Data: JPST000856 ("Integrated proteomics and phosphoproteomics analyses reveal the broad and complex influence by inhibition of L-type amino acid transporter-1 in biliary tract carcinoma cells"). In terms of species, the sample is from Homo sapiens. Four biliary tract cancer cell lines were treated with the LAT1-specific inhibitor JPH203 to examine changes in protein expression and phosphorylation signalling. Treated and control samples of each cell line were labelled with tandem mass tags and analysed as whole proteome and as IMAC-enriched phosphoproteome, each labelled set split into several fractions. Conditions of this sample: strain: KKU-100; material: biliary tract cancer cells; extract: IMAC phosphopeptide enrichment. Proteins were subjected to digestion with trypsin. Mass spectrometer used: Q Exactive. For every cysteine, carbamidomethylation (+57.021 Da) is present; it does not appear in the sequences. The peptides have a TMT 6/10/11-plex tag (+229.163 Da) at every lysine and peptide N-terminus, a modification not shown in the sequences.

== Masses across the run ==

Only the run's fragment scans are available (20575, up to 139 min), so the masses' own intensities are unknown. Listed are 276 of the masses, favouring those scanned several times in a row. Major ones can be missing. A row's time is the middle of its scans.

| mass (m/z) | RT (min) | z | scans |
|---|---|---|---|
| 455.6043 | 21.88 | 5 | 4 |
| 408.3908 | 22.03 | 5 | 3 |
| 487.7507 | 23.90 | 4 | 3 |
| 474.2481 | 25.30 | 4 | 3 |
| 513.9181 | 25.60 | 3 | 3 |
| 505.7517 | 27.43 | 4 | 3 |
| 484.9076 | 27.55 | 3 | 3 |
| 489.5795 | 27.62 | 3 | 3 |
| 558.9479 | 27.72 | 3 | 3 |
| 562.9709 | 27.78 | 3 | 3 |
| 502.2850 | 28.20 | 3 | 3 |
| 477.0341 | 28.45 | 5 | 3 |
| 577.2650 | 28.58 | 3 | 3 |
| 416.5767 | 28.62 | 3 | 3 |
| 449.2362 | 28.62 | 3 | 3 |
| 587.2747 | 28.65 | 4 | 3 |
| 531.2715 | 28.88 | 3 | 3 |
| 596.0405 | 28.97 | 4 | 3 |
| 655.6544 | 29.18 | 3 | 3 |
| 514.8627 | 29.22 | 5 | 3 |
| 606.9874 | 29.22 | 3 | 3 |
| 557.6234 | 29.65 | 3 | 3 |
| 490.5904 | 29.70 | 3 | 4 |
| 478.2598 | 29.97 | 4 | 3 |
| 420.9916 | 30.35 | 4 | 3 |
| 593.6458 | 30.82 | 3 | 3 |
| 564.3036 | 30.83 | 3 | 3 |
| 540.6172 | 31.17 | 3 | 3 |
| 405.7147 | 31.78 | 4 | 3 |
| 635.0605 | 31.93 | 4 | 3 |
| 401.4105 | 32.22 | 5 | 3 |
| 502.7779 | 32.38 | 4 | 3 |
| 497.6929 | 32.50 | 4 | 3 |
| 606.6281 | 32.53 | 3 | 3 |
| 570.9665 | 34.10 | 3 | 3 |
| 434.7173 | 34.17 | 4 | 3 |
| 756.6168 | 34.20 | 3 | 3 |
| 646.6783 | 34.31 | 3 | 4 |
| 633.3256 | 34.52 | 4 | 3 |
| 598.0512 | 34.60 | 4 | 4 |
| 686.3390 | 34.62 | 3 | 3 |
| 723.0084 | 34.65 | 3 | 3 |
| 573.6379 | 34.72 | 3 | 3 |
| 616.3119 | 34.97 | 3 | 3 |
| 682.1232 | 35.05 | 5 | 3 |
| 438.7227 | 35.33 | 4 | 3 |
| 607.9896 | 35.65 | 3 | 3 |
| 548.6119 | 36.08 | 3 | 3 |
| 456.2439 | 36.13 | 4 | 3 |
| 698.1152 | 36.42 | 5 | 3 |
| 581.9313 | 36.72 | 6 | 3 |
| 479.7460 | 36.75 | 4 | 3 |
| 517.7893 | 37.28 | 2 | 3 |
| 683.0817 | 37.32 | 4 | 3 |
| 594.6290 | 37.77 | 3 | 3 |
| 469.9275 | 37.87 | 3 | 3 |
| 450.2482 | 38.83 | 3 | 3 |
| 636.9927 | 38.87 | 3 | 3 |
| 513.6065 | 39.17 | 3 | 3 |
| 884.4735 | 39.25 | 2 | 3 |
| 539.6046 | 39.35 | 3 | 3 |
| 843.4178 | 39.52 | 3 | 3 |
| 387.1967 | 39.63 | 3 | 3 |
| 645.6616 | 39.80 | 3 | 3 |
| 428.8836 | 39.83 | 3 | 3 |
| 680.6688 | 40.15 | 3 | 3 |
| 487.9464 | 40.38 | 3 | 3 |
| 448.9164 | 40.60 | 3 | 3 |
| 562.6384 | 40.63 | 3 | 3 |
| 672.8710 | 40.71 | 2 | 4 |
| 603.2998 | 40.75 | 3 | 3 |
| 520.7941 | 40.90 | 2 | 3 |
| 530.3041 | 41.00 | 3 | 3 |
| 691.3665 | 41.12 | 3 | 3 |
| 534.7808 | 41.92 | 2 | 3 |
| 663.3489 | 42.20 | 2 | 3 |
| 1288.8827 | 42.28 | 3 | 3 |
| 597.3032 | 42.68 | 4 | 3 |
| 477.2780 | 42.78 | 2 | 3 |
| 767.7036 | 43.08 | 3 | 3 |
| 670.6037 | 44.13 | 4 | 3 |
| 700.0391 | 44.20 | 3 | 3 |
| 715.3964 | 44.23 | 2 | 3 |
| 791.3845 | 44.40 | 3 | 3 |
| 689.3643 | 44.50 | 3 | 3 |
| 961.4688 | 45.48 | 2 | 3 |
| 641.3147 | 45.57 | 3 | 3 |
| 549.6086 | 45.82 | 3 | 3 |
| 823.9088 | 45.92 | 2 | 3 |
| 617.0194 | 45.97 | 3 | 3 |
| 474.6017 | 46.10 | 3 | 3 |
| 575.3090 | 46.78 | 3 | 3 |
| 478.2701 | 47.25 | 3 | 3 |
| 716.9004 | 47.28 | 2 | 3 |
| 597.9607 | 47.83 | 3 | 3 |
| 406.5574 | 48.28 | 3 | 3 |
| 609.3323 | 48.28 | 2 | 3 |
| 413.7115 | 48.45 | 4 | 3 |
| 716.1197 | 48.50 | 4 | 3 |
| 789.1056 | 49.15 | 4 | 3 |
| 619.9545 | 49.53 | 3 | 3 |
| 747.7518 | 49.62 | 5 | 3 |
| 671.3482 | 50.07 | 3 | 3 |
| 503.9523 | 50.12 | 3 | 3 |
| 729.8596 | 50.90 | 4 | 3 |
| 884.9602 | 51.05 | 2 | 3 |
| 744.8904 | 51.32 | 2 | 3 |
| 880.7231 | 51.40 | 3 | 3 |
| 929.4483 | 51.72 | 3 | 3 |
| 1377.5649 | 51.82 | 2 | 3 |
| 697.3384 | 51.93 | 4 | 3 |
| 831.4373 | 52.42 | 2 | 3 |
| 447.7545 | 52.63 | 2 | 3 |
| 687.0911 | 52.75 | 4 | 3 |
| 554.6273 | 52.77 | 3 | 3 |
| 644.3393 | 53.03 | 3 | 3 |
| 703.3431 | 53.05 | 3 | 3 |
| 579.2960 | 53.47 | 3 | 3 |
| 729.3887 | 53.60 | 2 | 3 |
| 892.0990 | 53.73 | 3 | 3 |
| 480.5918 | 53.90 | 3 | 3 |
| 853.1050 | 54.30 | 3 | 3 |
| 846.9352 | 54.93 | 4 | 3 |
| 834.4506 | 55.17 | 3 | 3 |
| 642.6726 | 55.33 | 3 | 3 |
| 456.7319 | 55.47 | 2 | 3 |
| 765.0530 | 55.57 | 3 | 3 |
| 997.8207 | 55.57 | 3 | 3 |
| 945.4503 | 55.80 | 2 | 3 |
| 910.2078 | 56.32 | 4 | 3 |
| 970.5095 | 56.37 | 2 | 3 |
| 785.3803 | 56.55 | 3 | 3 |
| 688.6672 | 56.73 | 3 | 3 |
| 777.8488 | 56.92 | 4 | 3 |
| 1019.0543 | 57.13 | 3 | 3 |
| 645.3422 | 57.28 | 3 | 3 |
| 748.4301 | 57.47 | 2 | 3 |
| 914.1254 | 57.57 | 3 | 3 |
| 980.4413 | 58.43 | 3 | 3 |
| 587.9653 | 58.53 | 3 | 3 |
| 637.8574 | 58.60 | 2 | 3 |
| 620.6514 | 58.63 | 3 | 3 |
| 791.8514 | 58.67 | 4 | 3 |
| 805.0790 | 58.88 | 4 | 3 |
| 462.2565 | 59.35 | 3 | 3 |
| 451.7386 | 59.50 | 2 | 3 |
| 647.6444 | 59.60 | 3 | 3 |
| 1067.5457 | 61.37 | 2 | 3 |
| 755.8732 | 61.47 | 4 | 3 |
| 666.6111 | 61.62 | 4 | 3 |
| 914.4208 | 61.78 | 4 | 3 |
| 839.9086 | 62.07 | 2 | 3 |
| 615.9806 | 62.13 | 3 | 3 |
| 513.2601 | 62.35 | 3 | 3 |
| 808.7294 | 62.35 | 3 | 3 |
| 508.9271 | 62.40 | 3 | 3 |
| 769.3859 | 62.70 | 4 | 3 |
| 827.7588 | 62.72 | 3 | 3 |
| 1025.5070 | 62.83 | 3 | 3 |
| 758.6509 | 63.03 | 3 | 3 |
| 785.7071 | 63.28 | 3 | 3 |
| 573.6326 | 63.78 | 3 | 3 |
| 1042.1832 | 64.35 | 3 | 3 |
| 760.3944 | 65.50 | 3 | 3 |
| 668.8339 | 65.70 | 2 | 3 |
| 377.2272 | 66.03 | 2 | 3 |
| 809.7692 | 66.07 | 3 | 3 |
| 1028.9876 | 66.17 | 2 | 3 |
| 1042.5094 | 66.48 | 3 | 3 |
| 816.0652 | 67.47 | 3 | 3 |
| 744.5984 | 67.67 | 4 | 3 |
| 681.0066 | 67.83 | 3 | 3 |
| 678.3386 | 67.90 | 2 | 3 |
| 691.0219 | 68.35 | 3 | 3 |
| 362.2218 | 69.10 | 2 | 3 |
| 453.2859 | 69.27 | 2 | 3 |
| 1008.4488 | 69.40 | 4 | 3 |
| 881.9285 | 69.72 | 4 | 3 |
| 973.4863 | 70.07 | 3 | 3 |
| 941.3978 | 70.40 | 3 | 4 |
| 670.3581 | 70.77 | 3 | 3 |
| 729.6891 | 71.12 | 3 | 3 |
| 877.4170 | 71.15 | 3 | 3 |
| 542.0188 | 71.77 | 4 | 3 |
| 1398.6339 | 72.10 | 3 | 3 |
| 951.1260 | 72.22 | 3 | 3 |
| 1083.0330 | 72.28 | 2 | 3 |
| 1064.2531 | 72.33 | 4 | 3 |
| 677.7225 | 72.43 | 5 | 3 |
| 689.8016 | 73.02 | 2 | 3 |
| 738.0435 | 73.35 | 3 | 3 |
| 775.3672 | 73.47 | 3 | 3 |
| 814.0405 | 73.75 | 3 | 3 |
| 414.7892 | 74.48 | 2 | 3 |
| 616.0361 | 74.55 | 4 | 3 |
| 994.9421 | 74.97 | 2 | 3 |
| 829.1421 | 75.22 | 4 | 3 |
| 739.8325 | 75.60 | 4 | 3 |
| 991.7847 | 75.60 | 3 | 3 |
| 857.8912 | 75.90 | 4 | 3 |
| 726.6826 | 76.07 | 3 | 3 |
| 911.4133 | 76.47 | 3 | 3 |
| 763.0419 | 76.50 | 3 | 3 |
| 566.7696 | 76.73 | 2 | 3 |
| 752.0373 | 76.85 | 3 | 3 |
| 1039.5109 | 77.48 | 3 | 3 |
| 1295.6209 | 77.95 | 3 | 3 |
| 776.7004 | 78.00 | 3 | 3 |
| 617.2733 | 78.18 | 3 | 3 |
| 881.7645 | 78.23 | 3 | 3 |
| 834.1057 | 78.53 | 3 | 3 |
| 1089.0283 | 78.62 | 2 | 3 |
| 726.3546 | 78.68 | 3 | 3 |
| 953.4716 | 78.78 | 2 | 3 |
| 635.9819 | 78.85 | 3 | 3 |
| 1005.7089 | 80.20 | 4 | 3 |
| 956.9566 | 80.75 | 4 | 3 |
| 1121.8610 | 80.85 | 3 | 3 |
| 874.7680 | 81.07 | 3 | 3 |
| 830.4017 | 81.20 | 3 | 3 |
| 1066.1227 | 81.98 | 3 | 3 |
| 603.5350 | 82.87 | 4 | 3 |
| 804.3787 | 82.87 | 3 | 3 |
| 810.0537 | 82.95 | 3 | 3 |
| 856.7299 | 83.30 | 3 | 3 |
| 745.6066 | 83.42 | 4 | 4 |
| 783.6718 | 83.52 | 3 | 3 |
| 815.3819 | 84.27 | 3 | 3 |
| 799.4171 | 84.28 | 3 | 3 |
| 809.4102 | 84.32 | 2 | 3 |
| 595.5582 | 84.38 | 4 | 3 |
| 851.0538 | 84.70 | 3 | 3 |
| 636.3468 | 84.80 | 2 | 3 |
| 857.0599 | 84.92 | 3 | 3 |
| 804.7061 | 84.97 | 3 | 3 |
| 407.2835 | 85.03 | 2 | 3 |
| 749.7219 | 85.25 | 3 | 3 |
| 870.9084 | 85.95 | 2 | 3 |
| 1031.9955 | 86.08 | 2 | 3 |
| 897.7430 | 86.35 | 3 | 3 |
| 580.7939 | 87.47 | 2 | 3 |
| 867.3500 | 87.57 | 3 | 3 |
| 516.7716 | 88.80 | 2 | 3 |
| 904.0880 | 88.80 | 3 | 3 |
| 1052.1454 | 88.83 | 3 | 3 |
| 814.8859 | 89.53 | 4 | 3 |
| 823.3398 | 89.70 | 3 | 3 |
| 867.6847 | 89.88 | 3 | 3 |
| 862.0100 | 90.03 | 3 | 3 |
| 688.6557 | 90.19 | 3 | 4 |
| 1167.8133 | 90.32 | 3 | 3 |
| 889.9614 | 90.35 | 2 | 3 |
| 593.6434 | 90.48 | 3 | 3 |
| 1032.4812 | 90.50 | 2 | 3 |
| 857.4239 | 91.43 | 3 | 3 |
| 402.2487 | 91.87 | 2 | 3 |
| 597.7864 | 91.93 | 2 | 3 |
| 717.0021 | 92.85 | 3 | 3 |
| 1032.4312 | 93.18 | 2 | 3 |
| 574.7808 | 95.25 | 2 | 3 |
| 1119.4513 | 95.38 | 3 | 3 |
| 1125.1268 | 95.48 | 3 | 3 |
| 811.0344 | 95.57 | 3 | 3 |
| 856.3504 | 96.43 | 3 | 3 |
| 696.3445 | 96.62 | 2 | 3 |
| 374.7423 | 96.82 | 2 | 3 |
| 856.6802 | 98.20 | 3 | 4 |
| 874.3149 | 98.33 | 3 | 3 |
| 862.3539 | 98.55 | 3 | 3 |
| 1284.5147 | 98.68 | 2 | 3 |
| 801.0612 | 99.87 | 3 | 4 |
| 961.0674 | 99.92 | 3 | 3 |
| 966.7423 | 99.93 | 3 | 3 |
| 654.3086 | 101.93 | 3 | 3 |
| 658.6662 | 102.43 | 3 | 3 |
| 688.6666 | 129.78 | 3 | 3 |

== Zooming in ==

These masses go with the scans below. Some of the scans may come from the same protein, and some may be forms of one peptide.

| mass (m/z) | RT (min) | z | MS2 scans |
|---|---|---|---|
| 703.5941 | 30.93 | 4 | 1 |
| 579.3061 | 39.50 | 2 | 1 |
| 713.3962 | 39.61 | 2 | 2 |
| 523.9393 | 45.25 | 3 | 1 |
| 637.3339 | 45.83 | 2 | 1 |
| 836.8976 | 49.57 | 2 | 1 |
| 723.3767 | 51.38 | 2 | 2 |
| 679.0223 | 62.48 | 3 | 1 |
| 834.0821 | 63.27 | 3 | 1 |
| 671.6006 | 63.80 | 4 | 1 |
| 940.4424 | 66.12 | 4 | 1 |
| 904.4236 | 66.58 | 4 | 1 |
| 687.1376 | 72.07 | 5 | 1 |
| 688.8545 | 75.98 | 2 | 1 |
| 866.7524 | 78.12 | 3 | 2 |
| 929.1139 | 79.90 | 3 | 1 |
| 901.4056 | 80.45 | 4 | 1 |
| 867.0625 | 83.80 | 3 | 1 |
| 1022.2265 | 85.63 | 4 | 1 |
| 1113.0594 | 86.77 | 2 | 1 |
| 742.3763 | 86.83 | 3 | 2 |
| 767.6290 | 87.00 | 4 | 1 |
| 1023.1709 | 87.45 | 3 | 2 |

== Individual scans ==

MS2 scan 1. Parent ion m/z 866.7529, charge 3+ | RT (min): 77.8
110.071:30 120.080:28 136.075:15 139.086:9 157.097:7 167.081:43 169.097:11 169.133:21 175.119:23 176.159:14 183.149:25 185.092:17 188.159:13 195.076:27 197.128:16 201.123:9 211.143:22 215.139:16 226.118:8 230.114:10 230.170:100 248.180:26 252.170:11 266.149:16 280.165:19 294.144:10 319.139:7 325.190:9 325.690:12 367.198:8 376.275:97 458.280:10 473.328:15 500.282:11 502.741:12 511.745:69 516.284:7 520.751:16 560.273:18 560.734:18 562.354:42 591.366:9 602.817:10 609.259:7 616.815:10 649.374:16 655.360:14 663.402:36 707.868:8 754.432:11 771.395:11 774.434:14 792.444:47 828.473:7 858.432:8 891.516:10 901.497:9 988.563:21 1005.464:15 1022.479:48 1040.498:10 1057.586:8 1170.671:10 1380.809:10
Sequence: HRGS(ph)EEDPLLS(ph)PVETWK (prob. 99%)
Protein: Rho GTPase-activating protein 5 (ARHGAP5, Q13017)
Fragment annotation:
Imm-H	110.071
internal PV-CO	169.133
internal PL-CO	183.149
internal PV	197.128
internal PL	211.143
intact tag	230.170
b4-H3PO4 2+	325.190
y1	376.275
b7-H3PO4 2+	511.745
b8-H3PO4 2+	560.273
b7 2+	560.734
y2	562.354
b8 2+	609.259
b9-H3PO4 2+	616.815
b4-H3PO4	649.374
y3	663.402
y4-H2O	774.434
y4	792.444
y5	891.516
y6	988.563
b7-H3PO4	1022.479
y7-H3PO4	1057.586
y8-H3PO4	1170.671
y10-H3PO4	1380.809

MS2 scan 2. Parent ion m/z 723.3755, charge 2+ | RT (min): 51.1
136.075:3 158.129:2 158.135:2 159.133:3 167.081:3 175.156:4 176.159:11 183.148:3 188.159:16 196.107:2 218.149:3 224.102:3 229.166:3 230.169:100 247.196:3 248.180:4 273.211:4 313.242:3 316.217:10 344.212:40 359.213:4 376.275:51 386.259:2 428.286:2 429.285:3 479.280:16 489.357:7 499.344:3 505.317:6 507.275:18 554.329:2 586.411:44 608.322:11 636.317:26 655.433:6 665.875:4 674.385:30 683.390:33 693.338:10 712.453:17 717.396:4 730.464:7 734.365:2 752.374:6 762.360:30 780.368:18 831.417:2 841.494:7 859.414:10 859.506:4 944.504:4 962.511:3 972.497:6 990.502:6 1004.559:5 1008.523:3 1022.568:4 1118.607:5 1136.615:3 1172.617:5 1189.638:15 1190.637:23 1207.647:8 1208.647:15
Sequence: NYEGS(ph)PIK (prob. 99%)
Protein: Nucleophosmin (NPM1, P06748)
Fragment annotation:
Imm-Y	136.075
intact tag	230.169
a1	316.217
b1	344.212
y1	376.275
a2	479.280
y2	489.357
b2	507.275
y3	586.411
a3	608.322
b3	636.317
y4-H3PO4	655.433
precursor-H3PO4 2+	674.385
b4	693.338
y5-H3PO4	712.453
b5-H3PO4	762.360
y6-H3PO4	841.494
b6-H3PO4	859.414
b7-H3PO4	972.497
y7-H3PO4	1004.559

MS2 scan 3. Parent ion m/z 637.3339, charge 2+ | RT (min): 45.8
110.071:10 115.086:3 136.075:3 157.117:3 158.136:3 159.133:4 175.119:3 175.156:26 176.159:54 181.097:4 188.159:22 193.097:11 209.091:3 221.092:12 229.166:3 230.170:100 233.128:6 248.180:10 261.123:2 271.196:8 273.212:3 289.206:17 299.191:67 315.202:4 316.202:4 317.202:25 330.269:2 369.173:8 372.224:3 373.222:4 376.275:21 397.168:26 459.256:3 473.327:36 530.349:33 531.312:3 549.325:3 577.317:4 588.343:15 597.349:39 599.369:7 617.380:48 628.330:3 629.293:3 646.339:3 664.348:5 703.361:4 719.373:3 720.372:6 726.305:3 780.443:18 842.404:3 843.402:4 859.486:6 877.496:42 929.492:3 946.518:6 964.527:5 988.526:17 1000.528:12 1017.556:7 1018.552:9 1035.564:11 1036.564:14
Sequence: S(ph)PYSGPK (prob. 99%)
Protein: RNA-binding protein 39 (RBM39, Q14498)
Fragment annotation:
Imm-Y	136.075
intact tag	230.170
a1	369.173
y1	376.275
b1	397.168
y2	473.327
y3	530.349
precursor-H3PO4 2+	588.343
y4-H2O	599.369
y4	617.380
precursor-H2O 2+	628.330
a3	629.293
b4-H3PO4	646.339
b5-H3PO4	703.361
b4-H2O	726.305
y5	780.443
y6-H2O	859.486
y6	877.496

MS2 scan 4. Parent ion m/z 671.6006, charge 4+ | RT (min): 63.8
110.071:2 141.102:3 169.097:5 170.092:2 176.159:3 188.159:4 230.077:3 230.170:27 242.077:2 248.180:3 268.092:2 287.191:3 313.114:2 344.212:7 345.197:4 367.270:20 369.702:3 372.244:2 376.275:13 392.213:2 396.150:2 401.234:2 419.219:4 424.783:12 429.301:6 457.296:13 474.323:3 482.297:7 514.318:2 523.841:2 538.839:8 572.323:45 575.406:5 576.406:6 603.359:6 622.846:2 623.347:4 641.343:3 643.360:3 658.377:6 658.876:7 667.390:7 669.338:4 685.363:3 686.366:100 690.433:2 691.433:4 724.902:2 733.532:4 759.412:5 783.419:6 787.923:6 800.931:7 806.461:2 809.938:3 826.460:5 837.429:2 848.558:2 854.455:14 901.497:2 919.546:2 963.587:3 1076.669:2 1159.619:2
Sequence: GGIDNPAITS(ph)DQELDDKK (prob. 90%); alternatively GGIDNPAIT(ph)SDQELDDKK (prob. 10%)
Protein: Rho GTPase-activating protein 5 (ARHGAP5, Q13017)
Fragment annotation for the first candidate:
internal PA-CO	141.102
internal PA	169.097
internal DN	230.077
intact tag	230.170
b1	287.191
b2	344.212
y2 2+	367.270
y1	376.275
y3 2+	424.783
a3	429.301
b3	457.296
y4 2+	482.297
y5 2+	538.839
b4	572.323
y6 2+	603.359
y7-H2O 2+	658.377
y7-NH3 2+	658.876
y7 2+	667.390
b5-NH3	669.338
b5	686.366
y8 2+	724.902
y2	733.532
y9-H3PO4 2+	759.412
b6	783.419
y10-H3PO4 2+	809.938
a7	826.460
b7-NH3	837.429
y3	848.558
b7	854.455
y4	963.587
y5	1076.669

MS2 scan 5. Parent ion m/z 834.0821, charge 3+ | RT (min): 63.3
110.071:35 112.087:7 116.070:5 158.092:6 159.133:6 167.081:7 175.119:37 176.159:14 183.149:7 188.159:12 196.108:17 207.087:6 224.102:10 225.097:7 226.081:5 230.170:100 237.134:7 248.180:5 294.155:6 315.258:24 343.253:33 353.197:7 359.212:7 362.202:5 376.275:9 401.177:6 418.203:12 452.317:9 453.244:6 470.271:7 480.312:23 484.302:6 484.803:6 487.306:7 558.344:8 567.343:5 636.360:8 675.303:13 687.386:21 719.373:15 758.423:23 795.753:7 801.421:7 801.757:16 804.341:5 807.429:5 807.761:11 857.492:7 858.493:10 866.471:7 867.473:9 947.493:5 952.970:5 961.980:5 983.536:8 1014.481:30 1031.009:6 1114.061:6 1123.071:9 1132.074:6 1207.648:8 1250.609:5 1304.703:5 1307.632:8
Sequence: LHSSS(ph)LELGPRPLEQENER (prob. 50%); alternatively LHSS(ph)SLELGPRPLEQENER (prob. 45%)
Protein: Cerebellar degeneration-related protein 2-like (CDR2L, Q86X02)
Fragment annotation for the first candidate:
Imm-H	110.071
Imm-R-NH3	112.087
y1-NH3	158.092
y1	175.119
intact tag	230.170
a1	315.258
b1	343.253
b5-H3PO4 2+	362.202
y3-NH3	401.177
y3	418.203
a2	452.317
b2	480.312
b3	567.343
b4-H2O	636.360
y5	675.303
y12 2+	719.373
precursor-H3PO4 3+	801.421
precursor-H3PO4 3+ isotope	801.757
y6	804.341
y17-H3PO4 2+	961.980
y8	1014.481
y10-NH3	1250.609
y11-NH3	1307.632

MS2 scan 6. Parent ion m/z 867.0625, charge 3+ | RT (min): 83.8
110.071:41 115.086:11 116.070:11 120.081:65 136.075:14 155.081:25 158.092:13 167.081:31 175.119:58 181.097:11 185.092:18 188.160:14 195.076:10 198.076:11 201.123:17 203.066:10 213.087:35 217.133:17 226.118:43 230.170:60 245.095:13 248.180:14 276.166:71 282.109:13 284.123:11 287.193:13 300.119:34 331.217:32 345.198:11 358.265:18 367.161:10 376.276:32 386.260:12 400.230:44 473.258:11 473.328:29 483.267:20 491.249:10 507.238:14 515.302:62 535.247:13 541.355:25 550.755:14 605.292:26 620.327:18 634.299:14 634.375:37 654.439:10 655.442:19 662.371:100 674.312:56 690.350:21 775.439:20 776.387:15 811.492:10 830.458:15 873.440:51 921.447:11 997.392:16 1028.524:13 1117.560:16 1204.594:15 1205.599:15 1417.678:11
Sequence: GVEFPM(ox)ADLDALS(ph)PIHT(ph)PQR (prob. 90%)
Protein: TOM1-like protein 2 (TOM1L2, Q6ZVM7)
Fragment annotation:
Imm-H	110.071
Imm-F	120.081
y1-NH3	158.092
y1	175.119
intact tag	230.170
b1	287.193
a2	358.265
b2	386.260
y3	400.230
y4-H3PO4	483.267
b3	515.302
y5-H3PO4	620.327
a4	634.375
b4	662.371
y7-H3PO4	830.458
b8-CH4SO	1028.524
b9	1205.599

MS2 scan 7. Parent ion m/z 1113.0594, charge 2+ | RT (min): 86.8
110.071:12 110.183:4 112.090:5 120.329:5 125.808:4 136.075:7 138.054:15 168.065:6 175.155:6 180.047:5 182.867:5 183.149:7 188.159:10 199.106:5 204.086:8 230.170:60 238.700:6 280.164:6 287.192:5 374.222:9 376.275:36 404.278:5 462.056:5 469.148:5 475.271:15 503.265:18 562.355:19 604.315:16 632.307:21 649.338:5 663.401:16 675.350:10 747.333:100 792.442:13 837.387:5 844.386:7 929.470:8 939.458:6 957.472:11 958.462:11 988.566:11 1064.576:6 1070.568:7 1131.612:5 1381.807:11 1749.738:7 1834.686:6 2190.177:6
Compared with scan 1, this peptide measures about 373.13 Da lighter. Shared peaks include scan 1's y1, y2, y3, y4 and y6.
Sequence: GSEEDPLLS(ph)PVETWK (prob. 99%)
Protein: Rho GTPase-activating protein 5 (ARHGAP5, Q13017)
Fragment annotation:
intact tag	230.170
b1	287.192
b2	374.222
y1	376.275
a3	475.271
b3	503.265
y2	562.355
a4	604.315
b4	632.307
y3	663.401
b5	747.333
y4	792.442
b6	844.386
a7	929.470
b7-H2O	939.458
b7	957.472
y6	988.566
b8	1070.568

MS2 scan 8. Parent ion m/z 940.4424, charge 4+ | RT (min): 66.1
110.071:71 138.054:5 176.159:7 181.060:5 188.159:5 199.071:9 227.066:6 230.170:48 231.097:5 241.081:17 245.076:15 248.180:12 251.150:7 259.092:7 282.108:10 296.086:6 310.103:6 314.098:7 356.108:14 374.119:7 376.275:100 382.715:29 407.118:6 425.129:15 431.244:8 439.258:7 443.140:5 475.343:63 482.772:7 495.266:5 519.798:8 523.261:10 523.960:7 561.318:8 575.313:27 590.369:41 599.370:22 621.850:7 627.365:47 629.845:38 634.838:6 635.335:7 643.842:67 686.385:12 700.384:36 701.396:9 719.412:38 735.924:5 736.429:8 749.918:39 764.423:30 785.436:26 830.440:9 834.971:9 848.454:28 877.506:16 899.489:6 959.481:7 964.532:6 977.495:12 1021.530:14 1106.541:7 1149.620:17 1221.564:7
Sequence: GSGPVHISGQHLVAVEEDAES(ph)EDEEEEDVK (prob. 99%)
Protein: Nucleophosmin (NPM1, P06748)
Fragment annotation:
Imm-H	110.071
internal ED-H2O	227.066
intact tag	230.170
internal EE-CO	231.097
internal EE-H2O	241.081
internal ED	245.076
internal HI	251.150
internal EE	259.092
internal EED-H2O	356.108
internal EED	374.119
y1	376.275
b6 2+	382.715
b3	431.244
b7 2+	439.258
y2	475.343
b8 2+	482.772
b14 3+	523.960
b10 2+	575.313
y3	590.369
a5	599.370
b5	627.365
b11-H2O 2+	634.838
b11-NH3 2+	635.335
b11 2+	643.842
b12 2+	700.384
y4-H2O	701.396
y4	719.412
a6	736.429
b13 2+	749.918
b6	764.423
b14 2+	785.436
y5-H2O	830.440
b15 2+	834.971
y5	848.454
b7	877.506
b16 2+	899.489
y6-H2O	959.481
b8	964.532
y6	977.495
b18 2+	1021.530
y7	1106.541
b10	1149.620
y8	1221.564

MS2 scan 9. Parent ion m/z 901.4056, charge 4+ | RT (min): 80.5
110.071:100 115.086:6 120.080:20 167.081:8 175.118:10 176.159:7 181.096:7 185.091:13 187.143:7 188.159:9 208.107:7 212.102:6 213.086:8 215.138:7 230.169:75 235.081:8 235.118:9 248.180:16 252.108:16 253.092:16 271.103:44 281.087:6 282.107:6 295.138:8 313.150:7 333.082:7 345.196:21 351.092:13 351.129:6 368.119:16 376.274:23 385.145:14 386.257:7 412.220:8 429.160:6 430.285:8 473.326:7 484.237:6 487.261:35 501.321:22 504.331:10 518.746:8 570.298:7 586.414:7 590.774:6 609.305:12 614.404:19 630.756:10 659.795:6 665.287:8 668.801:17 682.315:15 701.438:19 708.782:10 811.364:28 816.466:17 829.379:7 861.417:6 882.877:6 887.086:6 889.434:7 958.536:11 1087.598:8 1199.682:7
Sequence: DTYSDRS(ph)GSSS(ph)PDSEITELKFPSINHD (prob. 30%); alternatively DTYSDRS(ph)GS(ph)SSPDSEITELKFPSINHD (prob. 15%); alternatively DTYSDRS(ph)GSSSPDS(ph)EITELKFPSINHD (prob. 10%); alternatively DTYSDRS(ph)GSS(ph)SPDSEITELKFPSINHD (prob. 10%)
Protein: CTP synthase 1 (CTPS1, P17812), if the peptide is right
Fragment annotation for the first candidate:
Imm-H	110.071
Imm-F	120.080
intact tag	230.169
y2-H2O	253.092
y2	271.103
b1	345.196
y3-NH3	368.119
y3	385.145
internal PSIN	412.220
internal PDSE	429.160
b6 2+	484.237
b7-H3PO4 2+	518.746
b9-H3PO4 2+	590.774
b3	609.305
b9-H2O 2+	630.756
y6-NH3	665.287
y6	682.315
internal TELK	701.438
b5	811.364
y7	829.379

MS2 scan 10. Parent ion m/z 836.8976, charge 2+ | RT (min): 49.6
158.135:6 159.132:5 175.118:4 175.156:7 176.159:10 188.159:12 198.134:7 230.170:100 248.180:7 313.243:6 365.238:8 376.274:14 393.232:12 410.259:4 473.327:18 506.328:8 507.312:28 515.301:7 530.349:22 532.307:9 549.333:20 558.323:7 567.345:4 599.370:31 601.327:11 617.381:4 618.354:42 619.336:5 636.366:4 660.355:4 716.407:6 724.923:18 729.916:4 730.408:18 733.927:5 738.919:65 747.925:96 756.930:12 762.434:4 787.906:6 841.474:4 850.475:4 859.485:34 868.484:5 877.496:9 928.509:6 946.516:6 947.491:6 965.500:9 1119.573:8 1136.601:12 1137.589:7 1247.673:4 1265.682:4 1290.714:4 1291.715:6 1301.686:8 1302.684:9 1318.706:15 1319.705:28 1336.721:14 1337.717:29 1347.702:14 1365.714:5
Relative to scan 3, this peptide measures about 399.13 Da heavier. The peaks in common include that scan's y1, y2 and y3.
Sequence: YRS(ph)PYS(ph)GPK (prob. 90%); alternatively YRSPY(ph)S(ph)GPK (prob. 5%)
Protein: RNA-binding protein 39 (RBM39, Q14498)
Fragment annotation for the first candidate:
intact tag	230.170
a1	365.238
y1	376.274
b1	393.232
y2	473.327
y3	530.349
b2-NH3	532.307
b2	549.333
y4-H3PO4	599.370
b3-H3PO4	618.354
y5-H3PO4	762.434
precursor-H3PO4 2+	787.906
y6-H3PO4	859.485

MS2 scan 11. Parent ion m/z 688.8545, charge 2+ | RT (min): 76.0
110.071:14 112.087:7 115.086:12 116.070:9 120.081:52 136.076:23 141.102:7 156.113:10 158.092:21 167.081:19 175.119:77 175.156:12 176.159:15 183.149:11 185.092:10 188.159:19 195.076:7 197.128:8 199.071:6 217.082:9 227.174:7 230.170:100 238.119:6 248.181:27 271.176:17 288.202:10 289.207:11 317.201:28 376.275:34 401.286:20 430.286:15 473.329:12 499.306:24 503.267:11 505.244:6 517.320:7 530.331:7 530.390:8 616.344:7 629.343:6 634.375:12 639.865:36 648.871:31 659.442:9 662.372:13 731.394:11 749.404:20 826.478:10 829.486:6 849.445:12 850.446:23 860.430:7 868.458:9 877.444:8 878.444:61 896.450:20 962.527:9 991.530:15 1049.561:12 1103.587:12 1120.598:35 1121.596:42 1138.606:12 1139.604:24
Sequence: SLSYS(ph)EILR (prob. 95%); alternatively SLS(ph)YSEILR (prob. 5%)
Protein: Engulfment and cell motility protein 2 (ELMO2, Q96JJ3)
Fragment annotation for the first candidate:
Imm-R-NH3	112.087
Imm-Y	136.076
y1-NH3	158.092
y1	175.119
intact tag	230.170
y2-NH3	271.176
y2	288.202
a1	289.207
b1	317.201
y3	401.286
b2	430.286
b3-H2O	499.306
b3	517.320
y4	530.331
precursor-H3PO4 2+	639.865
b4-H2O	662.372
b5-H3PO4	749.404
y7-H3PO4	849.445
b6-H3PO4	878.444
y8-H3PO4	962.527
b7-H3PO4	991.530

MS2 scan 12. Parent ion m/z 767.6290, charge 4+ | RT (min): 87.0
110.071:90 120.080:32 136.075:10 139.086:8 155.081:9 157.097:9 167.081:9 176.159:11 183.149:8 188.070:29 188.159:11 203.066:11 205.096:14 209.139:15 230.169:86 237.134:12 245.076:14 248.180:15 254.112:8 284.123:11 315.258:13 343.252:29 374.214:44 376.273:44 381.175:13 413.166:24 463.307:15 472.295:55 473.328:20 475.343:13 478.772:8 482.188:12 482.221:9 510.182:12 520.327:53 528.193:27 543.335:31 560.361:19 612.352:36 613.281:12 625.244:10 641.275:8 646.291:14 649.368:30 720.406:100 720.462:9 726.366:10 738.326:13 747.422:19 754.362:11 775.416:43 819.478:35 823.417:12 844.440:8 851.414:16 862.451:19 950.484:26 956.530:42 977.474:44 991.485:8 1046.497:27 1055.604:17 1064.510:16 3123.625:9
Sequence: LEAS(ph)YSDSPPGEEDLLVHVAEGSK (prob. 85%); alternatively LEASYSDS(ph)PPGEEDLLVHVAEGSK (prob. 10%); alternatively LEASYS(ph)DSPPGEEDLLVHVAEGSK (prob. 5%)
Protein: Autophagy-related protein 9A (ATG9A, Q7Z3C6)
Fragment annotation for the first candidate:
Imm-H	110.071
Imm-Y	136.075
internal PG	155.081
internal SD	203.066
internal VH-CO	209.139
intact tag	230.169
internal VH	237.134
internal ED	245.076
internal PGE	284.123
a1	315.258
b1	343.252
y1	376.273
internal PPGE	381.175
internal PGEE	413.166
y2	463.307
b2	472.295
y7 2+	478.772
y3	520.327
internal PGEED	528.193
b3	543.335
b4-H3PO4	612.352
internal PPGEED	625.244
internal PGEEDL	641.275
y4	649.368
y5	720.406
b5-H3PO4	775.416
y6	819.478
b6-H3PO4	862.451
y7	956.530
b7-H3PO4	977.474
y8	1055.604
b8-H3PO4	1064.510

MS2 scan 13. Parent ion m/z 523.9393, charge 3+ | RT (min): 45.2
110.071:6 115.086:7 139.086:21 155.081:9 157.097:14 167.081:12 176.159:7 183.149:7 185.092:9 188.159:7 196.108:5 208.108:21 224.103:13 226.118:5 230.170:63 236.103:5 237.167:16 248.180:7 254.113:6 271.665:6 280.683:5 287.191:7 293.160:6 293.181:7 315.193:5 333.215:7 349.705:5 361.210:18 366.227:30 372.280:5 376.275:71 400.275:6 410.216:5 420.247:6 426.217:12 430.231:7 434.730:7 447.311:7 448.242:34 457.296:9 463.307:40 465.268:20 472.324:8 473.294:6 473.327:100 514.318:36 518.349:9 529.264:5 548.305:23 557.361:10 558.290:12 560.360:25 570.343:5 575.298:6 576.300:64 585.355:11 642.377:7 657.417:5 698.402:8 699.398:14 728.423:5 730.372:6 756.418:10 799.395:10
Sequence: GLGGAGGGSS(ph)PSK (prob. 90%); alternatively GLGGAGGGS(ph)SPSK (prob. 10%)
Protein: KICSTOR complex protein SZT2 (SZT2, Q5T011)
Fragment annotation for the first candidate:
intact tag	230.170
y3 2+	280.683
b1	287.191
y4-H3PO4 2+	315.193
a2	372.280
y1	376.275
b2	400.275
b3	457.296
y2	463.307
b4	514.318
a5	557.361
y3	560.360
b5	585.355
b6	642.377
b7	699.398
a8	728.423
b8	756.418

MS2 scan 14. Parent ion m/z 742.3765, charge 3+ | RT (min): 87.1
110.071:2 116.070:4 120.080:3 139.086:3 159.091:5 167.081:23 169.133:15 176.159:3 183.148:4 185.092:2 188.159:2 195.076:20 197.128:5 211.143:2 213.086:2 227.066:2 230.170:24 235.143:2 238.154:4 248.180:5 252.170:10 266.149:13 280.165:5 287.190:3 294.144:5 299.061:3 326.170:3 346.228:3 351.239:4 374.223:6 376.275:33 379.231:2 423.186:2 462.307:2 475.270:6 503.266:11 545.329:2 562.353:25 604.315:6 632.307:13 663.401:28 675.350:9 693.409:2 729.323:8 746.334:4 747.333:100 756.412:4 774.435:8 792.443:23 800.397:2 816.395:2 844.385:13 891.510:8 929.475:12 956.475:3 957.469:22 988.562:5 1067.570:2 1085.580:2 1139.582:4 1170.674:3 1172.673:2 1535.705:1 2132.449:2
Same neutral mass as scan 7, in a different charge state and at about the same time. Recurring here: that scan's b5, b6, b7, y1, y2, y3, y4 and y6.
Sequence: GSEEDPLLS(ph)PVETWK (prob. 99%)
Protein: Rho GTPase-activating protein 5 (ARHGAP5, Q13017)
Fragment annotation:
Imm-W	159.091
internal PV-CO	169.133
internal PL-CO	183.148
internal DP-CO	185.092
internal PV	197.128
internal PL	211.143
internal DP	213.086
intact tag	230.170
b1	287.190
internal DPL	326.170
a2	346.228
b2	374.223
y1	376.275
a3	475.270
b3	503.266
y2-NH3	545.329
y2	562.353
a4	604.315
b4	632.307
y3	663.401
b5-H2O	729.323
b5	747.333
y4-H2O	774.435
y4	792.443
a6	816.395
b6	844.385
y5	891.510
a7	929.475
b7	957.469
y6	988.562
b9-H3PO4	1139.582
y8-H3PO4	1170.674

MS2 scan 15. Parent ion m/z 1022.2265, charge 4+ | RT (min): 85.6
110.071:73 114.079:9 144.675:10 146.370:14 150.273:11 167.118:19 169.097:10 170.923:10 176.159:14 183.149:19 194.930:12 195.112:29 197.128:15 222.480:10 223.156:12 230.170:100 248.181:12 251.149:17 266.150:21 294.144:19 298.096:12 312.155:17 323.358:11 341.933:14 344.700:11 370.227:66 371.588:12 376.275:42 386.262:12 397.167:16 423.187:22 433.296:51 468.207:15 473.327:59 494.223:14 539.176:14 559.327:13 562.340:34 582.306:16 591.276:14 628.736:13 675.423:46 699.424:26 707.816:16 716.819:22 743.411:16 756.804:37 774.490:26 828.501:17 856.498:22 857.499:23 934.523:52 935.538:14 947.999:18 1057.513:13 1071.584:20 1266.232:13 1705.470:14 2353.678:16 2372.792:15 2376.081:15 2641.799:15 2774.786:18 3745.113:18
Sequence: AS(ph)PDSSSCGERS(ph)PPPPPPPPSDEALLHCVLEGK (prob. 60%); alternatively AS(ph)PDS(ph)SSCGERSPPPPPPPPSDEALLHCVLEGK (prob. 10%); alternatively AS(ph)PDSS(ph)SCGERSPPPPPPPPSDEALLHCVLEGK (prob. 10%); alternatively AS(ph)PDSSS(ph)CGERSPPPPPPPPSDEALLHCVLEGK (prob. 5%)
Protein: Leucine zipper putative tumor suppressor 2 (LZTS2, Q9BRK4)
Fragment annotation for the first candidate:
Imm-H	110.071
intact tag	230.170
b2-H3PO4	370.227
y1	376.275
internal HCV	397.167
y2	433.296
b2	468.207
internal PPPSD	494.223
y3	562.340
b4-H3PO4	582.306
internal PPPPSD	591.276
y4	675.423
b12-H3PO4 2+	756.804
y5	774.490
y6	934.523
y7	1071.584

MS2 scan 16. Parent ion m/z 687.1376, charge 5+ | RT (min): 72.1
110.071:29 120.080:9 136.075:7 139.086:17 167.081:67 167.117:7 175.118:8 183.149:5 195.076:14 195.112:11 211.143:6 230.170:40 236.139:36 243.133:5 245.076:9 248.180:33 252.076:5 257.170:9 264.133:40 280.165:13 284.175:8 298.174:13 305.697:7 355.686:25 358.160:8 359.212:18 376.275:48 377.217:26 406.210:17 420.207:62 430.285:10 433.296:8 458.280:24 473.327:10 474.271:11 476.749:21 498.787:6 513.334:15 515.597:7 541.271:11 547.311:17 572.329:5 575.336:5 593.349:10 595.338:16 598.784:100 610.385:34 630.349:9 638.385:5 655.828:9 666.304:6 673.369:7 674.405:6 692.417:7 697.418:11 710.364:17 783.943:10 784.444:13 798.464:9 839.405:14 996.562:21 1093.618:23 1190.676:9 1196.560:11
Sequence: EVHDELEDLPS(ph)PPPPLS(ph)PPPTTSPHK (prob. 99%)
Protein: Gephyrin (GPHN, Q9NQX3)
Fragment annotation:
Imm-H	110.071
internal PP-CO	167.117
internal LP-CO	183.149
internal PP	195.112
internal LP	211.143
intact tag	230.170
internal EL	243.133
internal DE	245.076
y2 2+	257.170
b3 2+	298.174
y3 2+	305.697
b4 2+	355.686
internal DEL	358.160
b1	359.212
y1	376.275
b5 2+	420.207
a2	430.285
b2	458.280
b6 2+	476.749
y7 2+	498.787
y2	513.334
b7 2+	541.271
y8 2+	547.311
b3	595.338
b8 2+	598.784
y3	610.385
y10-H3PO4 2+	630.349
y4	697.418
b4	710.364
y13-H3PO4 2+	783.943
y13-H3PO4 2+ isotope	784.444
y5	798.464
b5	839.405
y7	996.562
y8	1093.618
y9	1190.676
b8	1196.560

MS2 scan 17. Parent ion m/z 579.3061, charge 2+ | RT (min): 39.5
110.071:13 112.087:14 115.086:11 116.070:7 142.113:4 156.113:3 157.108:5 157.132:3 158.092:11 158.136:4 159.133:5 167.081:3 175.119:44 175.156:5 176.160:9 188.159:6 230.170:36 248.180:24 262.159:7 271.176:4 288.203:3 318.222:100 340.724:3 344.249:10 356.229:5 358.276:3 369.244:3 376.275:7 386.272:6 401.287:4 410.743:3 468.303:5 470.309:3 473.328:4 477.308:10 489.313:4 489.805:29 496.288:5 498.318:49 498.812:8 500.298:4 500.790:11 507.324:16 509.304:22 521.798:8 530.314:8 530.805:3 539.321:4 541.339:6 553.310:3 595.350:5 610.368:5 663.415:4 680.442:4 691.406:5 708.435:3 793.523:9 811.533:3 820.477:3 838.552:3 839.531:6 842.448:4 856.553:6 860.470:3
Sequence: RGM(ox)S(ph)ILR (prob. 90%)
Protein: Cerebellar degeneration-related protein 2-like (CDR2L, Q86X02)
Fragment annotation:
Imm-R-NH3	112.087
y1-H2O	157.108
y1-NH3	158.092
y1	175.119
intact tag	230.170
y2-NH3	271.176
y2	288.203
a1	358.276
b1	386.272
y3	401.287
y4-H3PO4	470.309
precursor-H3PO4 2+	530.314

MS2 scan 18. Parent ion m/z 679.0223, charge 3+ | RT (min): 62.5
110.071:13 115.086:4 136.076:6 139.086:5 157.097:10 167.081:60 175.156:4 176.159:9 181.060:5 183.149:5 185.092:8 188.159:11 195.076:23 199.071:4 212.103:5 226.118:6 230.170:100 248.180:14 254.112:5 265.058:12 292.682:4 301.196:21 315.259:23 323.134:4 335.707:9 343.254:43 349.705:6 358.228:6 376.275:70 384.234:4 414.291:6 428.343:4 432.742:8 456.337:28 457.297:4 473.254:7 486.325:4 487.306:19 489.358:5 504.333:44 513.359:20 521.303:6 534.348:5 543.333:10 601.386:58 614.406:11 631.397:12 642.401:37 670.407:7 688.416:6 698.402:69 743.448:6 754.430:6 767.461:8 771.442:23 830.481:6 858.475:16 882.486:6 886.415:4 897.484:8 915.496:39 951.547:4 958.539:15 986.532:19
Sequence: ILGEESGAPSPS(ph)PQK (prob. 70%); alternatively ILGEESGAPS(ph)PSPQK (prob. 30%)
Protein: Serine/threonine-protein kinase TAO2 (TAOK2, Q9UL54)
Fragment annotation for the first candidate:
internal PS-CO	157.097
internal PS-H2O	167.081
internal PS	185.092
internal PQ	226.118
intact tag	230.170
internal PS(ph)	265.058
y3-NH3 2+	292.682
y3 2+	301.196
a1	315.259
y4-H3PO4 2+	335.707
b1	343.254
y1	376.275
y5-H3PO4 2+	384.234
a2	428.343
b2	456.337
y2-H2O	486.325
y2-NH3	487.306
y2	504.333
b3	513.359
y3	601.386
a4	614.406
b4	642.401
y4-H3PO4	670.407
a5	743.448
y5-H3PO4	767.461
b5	771.442
a6	830.481
b6	858.475
b7-H2O	897.484
b7	915.496
y7-H3PO4	951.547
a8	958.539
b8	986.532

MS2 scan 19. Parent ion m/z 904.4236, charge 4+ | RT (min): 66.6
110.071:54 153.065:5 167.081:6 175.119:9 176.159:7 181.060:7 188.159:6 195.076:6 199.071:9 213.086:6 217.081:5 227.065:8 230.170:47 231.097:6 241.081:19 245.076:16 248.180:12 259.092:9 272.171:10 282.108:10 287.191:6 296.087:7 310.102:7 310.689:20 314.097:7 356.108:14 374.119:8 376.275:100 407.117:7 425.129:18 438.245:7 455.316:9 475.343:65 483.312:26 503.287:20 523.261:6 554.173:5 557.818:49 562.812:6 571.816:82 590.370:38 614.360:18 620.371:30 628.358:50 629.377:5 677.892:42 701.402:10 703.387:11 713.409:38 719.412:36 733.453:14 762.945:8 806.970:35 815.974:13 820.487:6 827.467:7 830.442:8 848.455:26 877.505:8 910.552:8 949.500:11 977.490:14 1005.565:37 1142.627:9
Against scan 8, the neutral mass is about 144.08 Da lighter. Recurring here: scan 8's y1, y2, y3, y4, y5 and y6. Shifted by that mass, divided by the ion's charge: that scan's b10 to 1005.565 (b8 here), b10 2+ to 503.287 (b8 2+ here), b11 2+ to 571.816 (b9 2+ here), b12 2+ to 628.358 (b10 2+ here), b13 2+ to 677.892 (b11 2+ here).
Sequence: GPVHISGQHLVAVEEDAES(ph)EDEEEEDVK (prob. 99%)
Protein: Nucleophosmin (NPM1, P06748)
Fragment annotation:
Imm-H	110.071
internal ED-CO	217.081
internal ED-H2O	227.065
intact tag	230.170
internal EE-CO	231.097
internal EE-H2O	241.081
internal ED	245.076
internal EE	259.092
b1	287.191
b4 2+	310.689
internal EED-H2O	356.108
internal EED	374.119
y1	376.275
a3	455.316
y2	475.343
b3	483.312
b8 2+	503.287
b9-H2O 2+	562.812
b9 2+	571.816
y3	590.370
b4	620.371
b10 2+	628.358
b11 2+	677.892
y4-H2O	701.402
b12 2+	713.409
y4	719.412
b5	733.453
b13 2+	762.945
b6	820.487
b14 2+	827.467
y5-H2O	830.442
y5	848.455
b7	877.505
b16 2+	949.500
y6	977.490
b8	1005.565
b9	1142.627

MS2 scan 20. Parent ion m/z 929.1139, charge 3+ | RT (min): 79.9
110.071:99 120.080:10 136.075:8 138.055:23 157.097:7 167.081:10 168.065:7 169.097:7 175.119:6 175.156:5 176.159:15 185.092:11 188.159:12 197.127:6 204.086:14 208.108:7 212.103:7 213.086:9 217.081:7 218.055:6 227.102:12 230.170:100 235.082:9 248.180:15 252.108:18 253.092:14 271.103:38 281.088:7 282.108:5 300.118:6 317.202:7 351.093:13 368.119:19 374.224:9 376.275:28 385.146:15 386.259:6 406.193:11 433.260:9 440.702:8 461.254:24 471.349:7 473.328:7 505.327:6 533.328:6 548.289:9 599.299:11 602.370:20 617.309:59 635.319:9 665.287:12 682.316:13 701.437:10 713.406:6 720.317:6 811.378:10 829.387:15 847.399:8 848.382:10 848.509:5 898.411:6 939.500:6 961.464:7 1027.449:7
Sequence: SGSSSPDS(ph)EITELKFPSINHD (prob. 70%); alternatively SGSSSPDSEIT(ph)ELKFPSINHD (prob. 25%)
Protein: CTP synthase 1 (CTPS1, P17812)
Fragment annotation for the first candidate:
Imm-H	110.071
Imm-F	120.080
internal SP-CO	157.097
internal SP-H2O	167.081
internal SP	185.092
internal PD	213.086
intact tag	230.170
internal NH	252.108
y2-H2O	253.092
y2	271.103
internal SPD-H2O	282.108
internal SPD	300.118
b1	317.202
y3-NH3	368.119
b2	374.224
y3	385.146
y7-H2O 2+	406.193
a3	433.260
b3	461.254
internal LK	471.349
b4	548.289
b5-H2O	617.309
b5	635.319
y6-NH3	665.287
y6	682.316
internal TELK	701.437
y7-H2O	811.378
y7	829.387
b7	847.399
y14-NH3 2+	961.464

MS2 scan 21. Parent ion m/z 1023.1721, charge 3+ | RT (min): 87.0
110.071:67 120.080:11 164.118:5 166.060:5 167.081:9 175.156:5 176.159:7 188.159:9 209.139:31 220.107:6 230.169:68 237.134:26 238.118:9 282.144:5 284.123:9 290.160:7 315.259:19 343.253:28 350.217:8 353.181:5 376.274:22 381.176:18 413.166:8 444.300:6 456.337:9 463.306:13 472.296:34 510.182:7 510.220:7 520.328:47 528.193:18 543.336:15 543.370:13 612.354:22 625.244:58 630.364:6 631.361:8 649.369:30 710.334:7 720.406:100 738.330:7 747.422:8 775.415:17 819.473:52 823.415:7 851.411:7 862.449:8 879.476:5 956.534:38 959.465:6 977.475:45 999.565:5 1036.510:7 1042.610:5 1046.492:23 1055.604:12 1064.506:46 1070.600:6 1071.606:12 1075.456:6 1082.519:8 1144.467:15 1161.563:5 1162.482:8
The same neutral mass as scan 12, at another charge and at about the same time. A modification may sit on another residue here, which would move the fragments between the two sites. The peaks in common include that scan's y1, y2, y3, y4, y5, y6, y7 and y8.
Sequence: LEASYS(ph)DSPPGEEDLLVHVAEGSK (prob. 65%); alternatively LEAS(ph)YSDSPPGEEDLLVHVAEGSK (prob. 35%)
Protein: Autophagy-related protein 9A (ATG9A, Q7Z3C6)
Fragment annotation for the first candidate:
Imm-H	110.071
internal VH-CO	209.139
intact tag	230.169
internal VH	237.134
internal SPP	282.144
internal PGE	284.123
a1	315.259
b1	343.253
internal LVH	350.217
y1	376.274
internal PPGE	381.176
internal PGEE	413.166
a2	444.300
y2	463.306
b2	472.296
internal PPGEE	510.220
y3	520.328
internal PGEED	528.193
b3	543.336
b4-H2O	612.354
internal PPGEED	625.244
b4	630.364
y4-H2O	631.361
y4	649.369
y5	720.406
b5-H2O	775.415
y6	819.473
b6-H3PO4	862.449
y7	956.534
b7-H3PO4	977.475
y8	1055.604
b8-H3PO4	1064.506
b7	1075.456
b8-H2O	1144.467
b9-H3PO4	1161.563
b8	1162.482

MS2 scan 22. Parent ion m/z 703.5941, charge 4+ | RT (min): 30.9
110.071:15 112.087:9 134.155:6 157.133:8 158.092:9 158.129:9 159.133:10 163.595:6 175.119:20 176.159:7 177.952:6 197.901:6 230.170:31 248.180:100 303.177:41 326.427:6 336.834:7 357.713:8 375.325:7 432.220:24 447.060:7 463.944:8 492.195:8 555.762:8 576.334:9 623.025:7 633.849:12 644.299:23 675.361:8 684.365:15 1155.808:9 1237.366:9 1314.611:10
Sequence: no confident match

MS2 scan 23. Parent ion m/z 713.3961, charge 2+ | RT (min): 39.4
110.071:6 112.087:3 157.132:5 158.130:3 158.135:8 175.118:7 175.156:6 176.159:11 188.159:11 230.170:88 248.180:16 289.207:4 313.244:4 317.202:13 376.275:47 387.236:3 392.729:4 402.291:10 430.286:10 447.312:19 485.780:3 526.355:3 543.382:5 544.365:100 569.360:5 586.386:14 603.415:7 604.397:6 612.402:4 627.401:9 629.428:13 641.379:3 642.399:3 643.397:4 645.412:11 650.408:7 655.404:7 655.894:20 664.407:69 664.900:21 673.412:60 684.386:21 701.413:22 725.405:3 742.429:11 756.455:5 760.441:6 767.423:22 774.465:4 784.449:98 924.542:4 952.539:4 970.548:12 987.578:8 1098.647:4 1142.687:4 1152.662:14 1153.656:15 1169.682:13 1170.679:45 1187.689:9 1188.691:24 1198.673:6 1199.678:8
Sequence: SIRDT(ph)PAK (prob. 99%)
Protein: Nucleophosmin (NPM1, P06748)
Fragment annotation:
Imm-R-NH3	112.087
intact tag	230.170
a1	289.207
b1	317.202
y1	376.275
b5-H3PO4 2+	392.729
a2	402.291
b2	430.286
y2	447.312
y3-H2O	526.355
y3	544.365
b3-NH3	569.360
b3	586.386
y4-H3PO4	627.401
precursor-H3PO4 2+	664.407
b4-NH3	684.386
b4	701.413
y5-H3PO4	742.429
b5-H3PO4	784.449
b7-H3PO4	952.539

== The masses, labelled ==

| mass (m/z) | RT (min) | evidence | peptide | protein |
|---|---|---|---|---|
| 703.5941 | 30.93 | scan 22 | unknown | - |
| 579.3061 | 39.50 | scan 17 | RGM(ox)S(ph)ILR | CDR2L |
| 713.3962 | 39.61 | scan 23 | SIRDT(ph)PAK | NPM1 |
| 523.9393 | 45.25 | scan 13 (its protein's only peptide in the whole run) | GLGGAGGGSS(ph)PSK (site uncertain) | SZT2 (rests on one peptide) |
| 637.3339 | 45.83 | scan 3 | S(ph)PYSGPK | RBM39 |
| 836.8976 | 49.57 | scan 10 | YRS(ph)PYS(ph)GPK (site uncertain) | RBM39 |
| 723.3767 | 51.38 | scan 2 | NYEGS(ph)PIK | NPM1 |
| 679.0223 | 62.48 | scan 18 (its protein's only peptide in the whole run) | ILGEESGAPSPS(ph)PQK (site uncertain) | TAOK2 (rests on one peptide) |
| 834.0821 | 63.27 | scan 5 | LHSSS(ph)LELGPRPLEQENER (site uncertain) | CDR2L |
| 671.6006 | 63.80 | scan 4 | GGIDNPAITS(ph)DQELDDKK (site uncertain) | ARHGAP5 |
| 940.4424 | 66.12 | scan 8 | GSGPVHISGQHLVAVEEDAES(ph)EDEEEEDVK | NPM1 |
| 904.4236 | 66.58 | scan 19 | GPVHISGQHLVAVEEDAES(ph)EDEEEEDVK | NPM1 |
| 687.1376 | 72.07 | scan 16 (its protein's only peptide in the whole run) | EVHDELEDLPS(ph)PPPPLS(ph)PPPTTSPHK | GPHN (rests on one peptide) |
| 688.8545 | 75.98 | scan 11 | SLSYS(ph)EILR (site uncertain) | ELMO2 |
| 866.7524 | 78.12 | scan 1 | HRGS(ph)EEDPLLS(ph)PVETWK | ARHGAP5 |
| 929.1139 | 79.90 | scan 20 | SGSSSPDS(ph)EITELKFPSINHD (site uncertain) | CTPS1 |
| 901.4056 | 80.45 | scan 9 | DTYSDRS(ph)GSSS(ph)PDSEITELKFPSINHD (only a guess) | CTPS1, if the peptide is right |
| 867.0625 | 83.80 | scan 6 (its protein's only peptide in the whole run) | GVEFPM(ox)ADLDALS(ph)PIHT(ph)PQR | TOM1L2 (rests on one peptide) |
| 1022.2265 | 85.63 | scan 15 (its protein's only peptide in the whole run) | AS(ph)PDSSSCGERS(ph)PPPPPPPPSDEALLHCVLEGK (site uncertain) | LZTS2 (rests on one peptide) |
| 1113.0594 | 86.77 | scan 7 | GSEEDPLLS(ph)PVETWK | ARHGAP5 |
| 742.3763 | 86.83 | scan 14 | GSEEDPLLS(ph)PVETWK | ARHGAP5 |
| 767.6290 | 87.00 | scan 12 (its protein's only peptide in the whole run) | LEAS(ph)YSDSPPGEEDLLVHVAEGSK (site uncertain) | ATG9A (rests on one peptide) |
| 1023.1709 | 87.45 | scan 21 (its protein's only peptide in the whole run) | LEASYS(ph)DSPPGEEDLLVHVAEGSK (site uncertain) | ATG9A (rests on one peptide) |

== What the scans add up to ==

- Scans 1, 4, 7 and 14: 3 peptides of Rho GTPase-activating protein 5 (ARHGAP5, Q13017). These scans cover residues 1192-1226 of its 1502 residues.
- Scans 2, 8, 19 and 23: 4 peptides of Nucleophosmin (NPM1, P06748). These scans cover residues 66-73, 105-134 and 195-202 of its 294 residues.
- Scans 3 and 10: 2 peptides of RNA-binding protein 39 (RBM39, Q14498). These scans cover residues 95-103 of its 530 residues.
- Scans 5 and 17: 2 peptides of Cerebellar degeneration-related protein 2-like (CDR2L, Q86X02). These scans cover residues 176-194 and 348-354 of its 465 residues.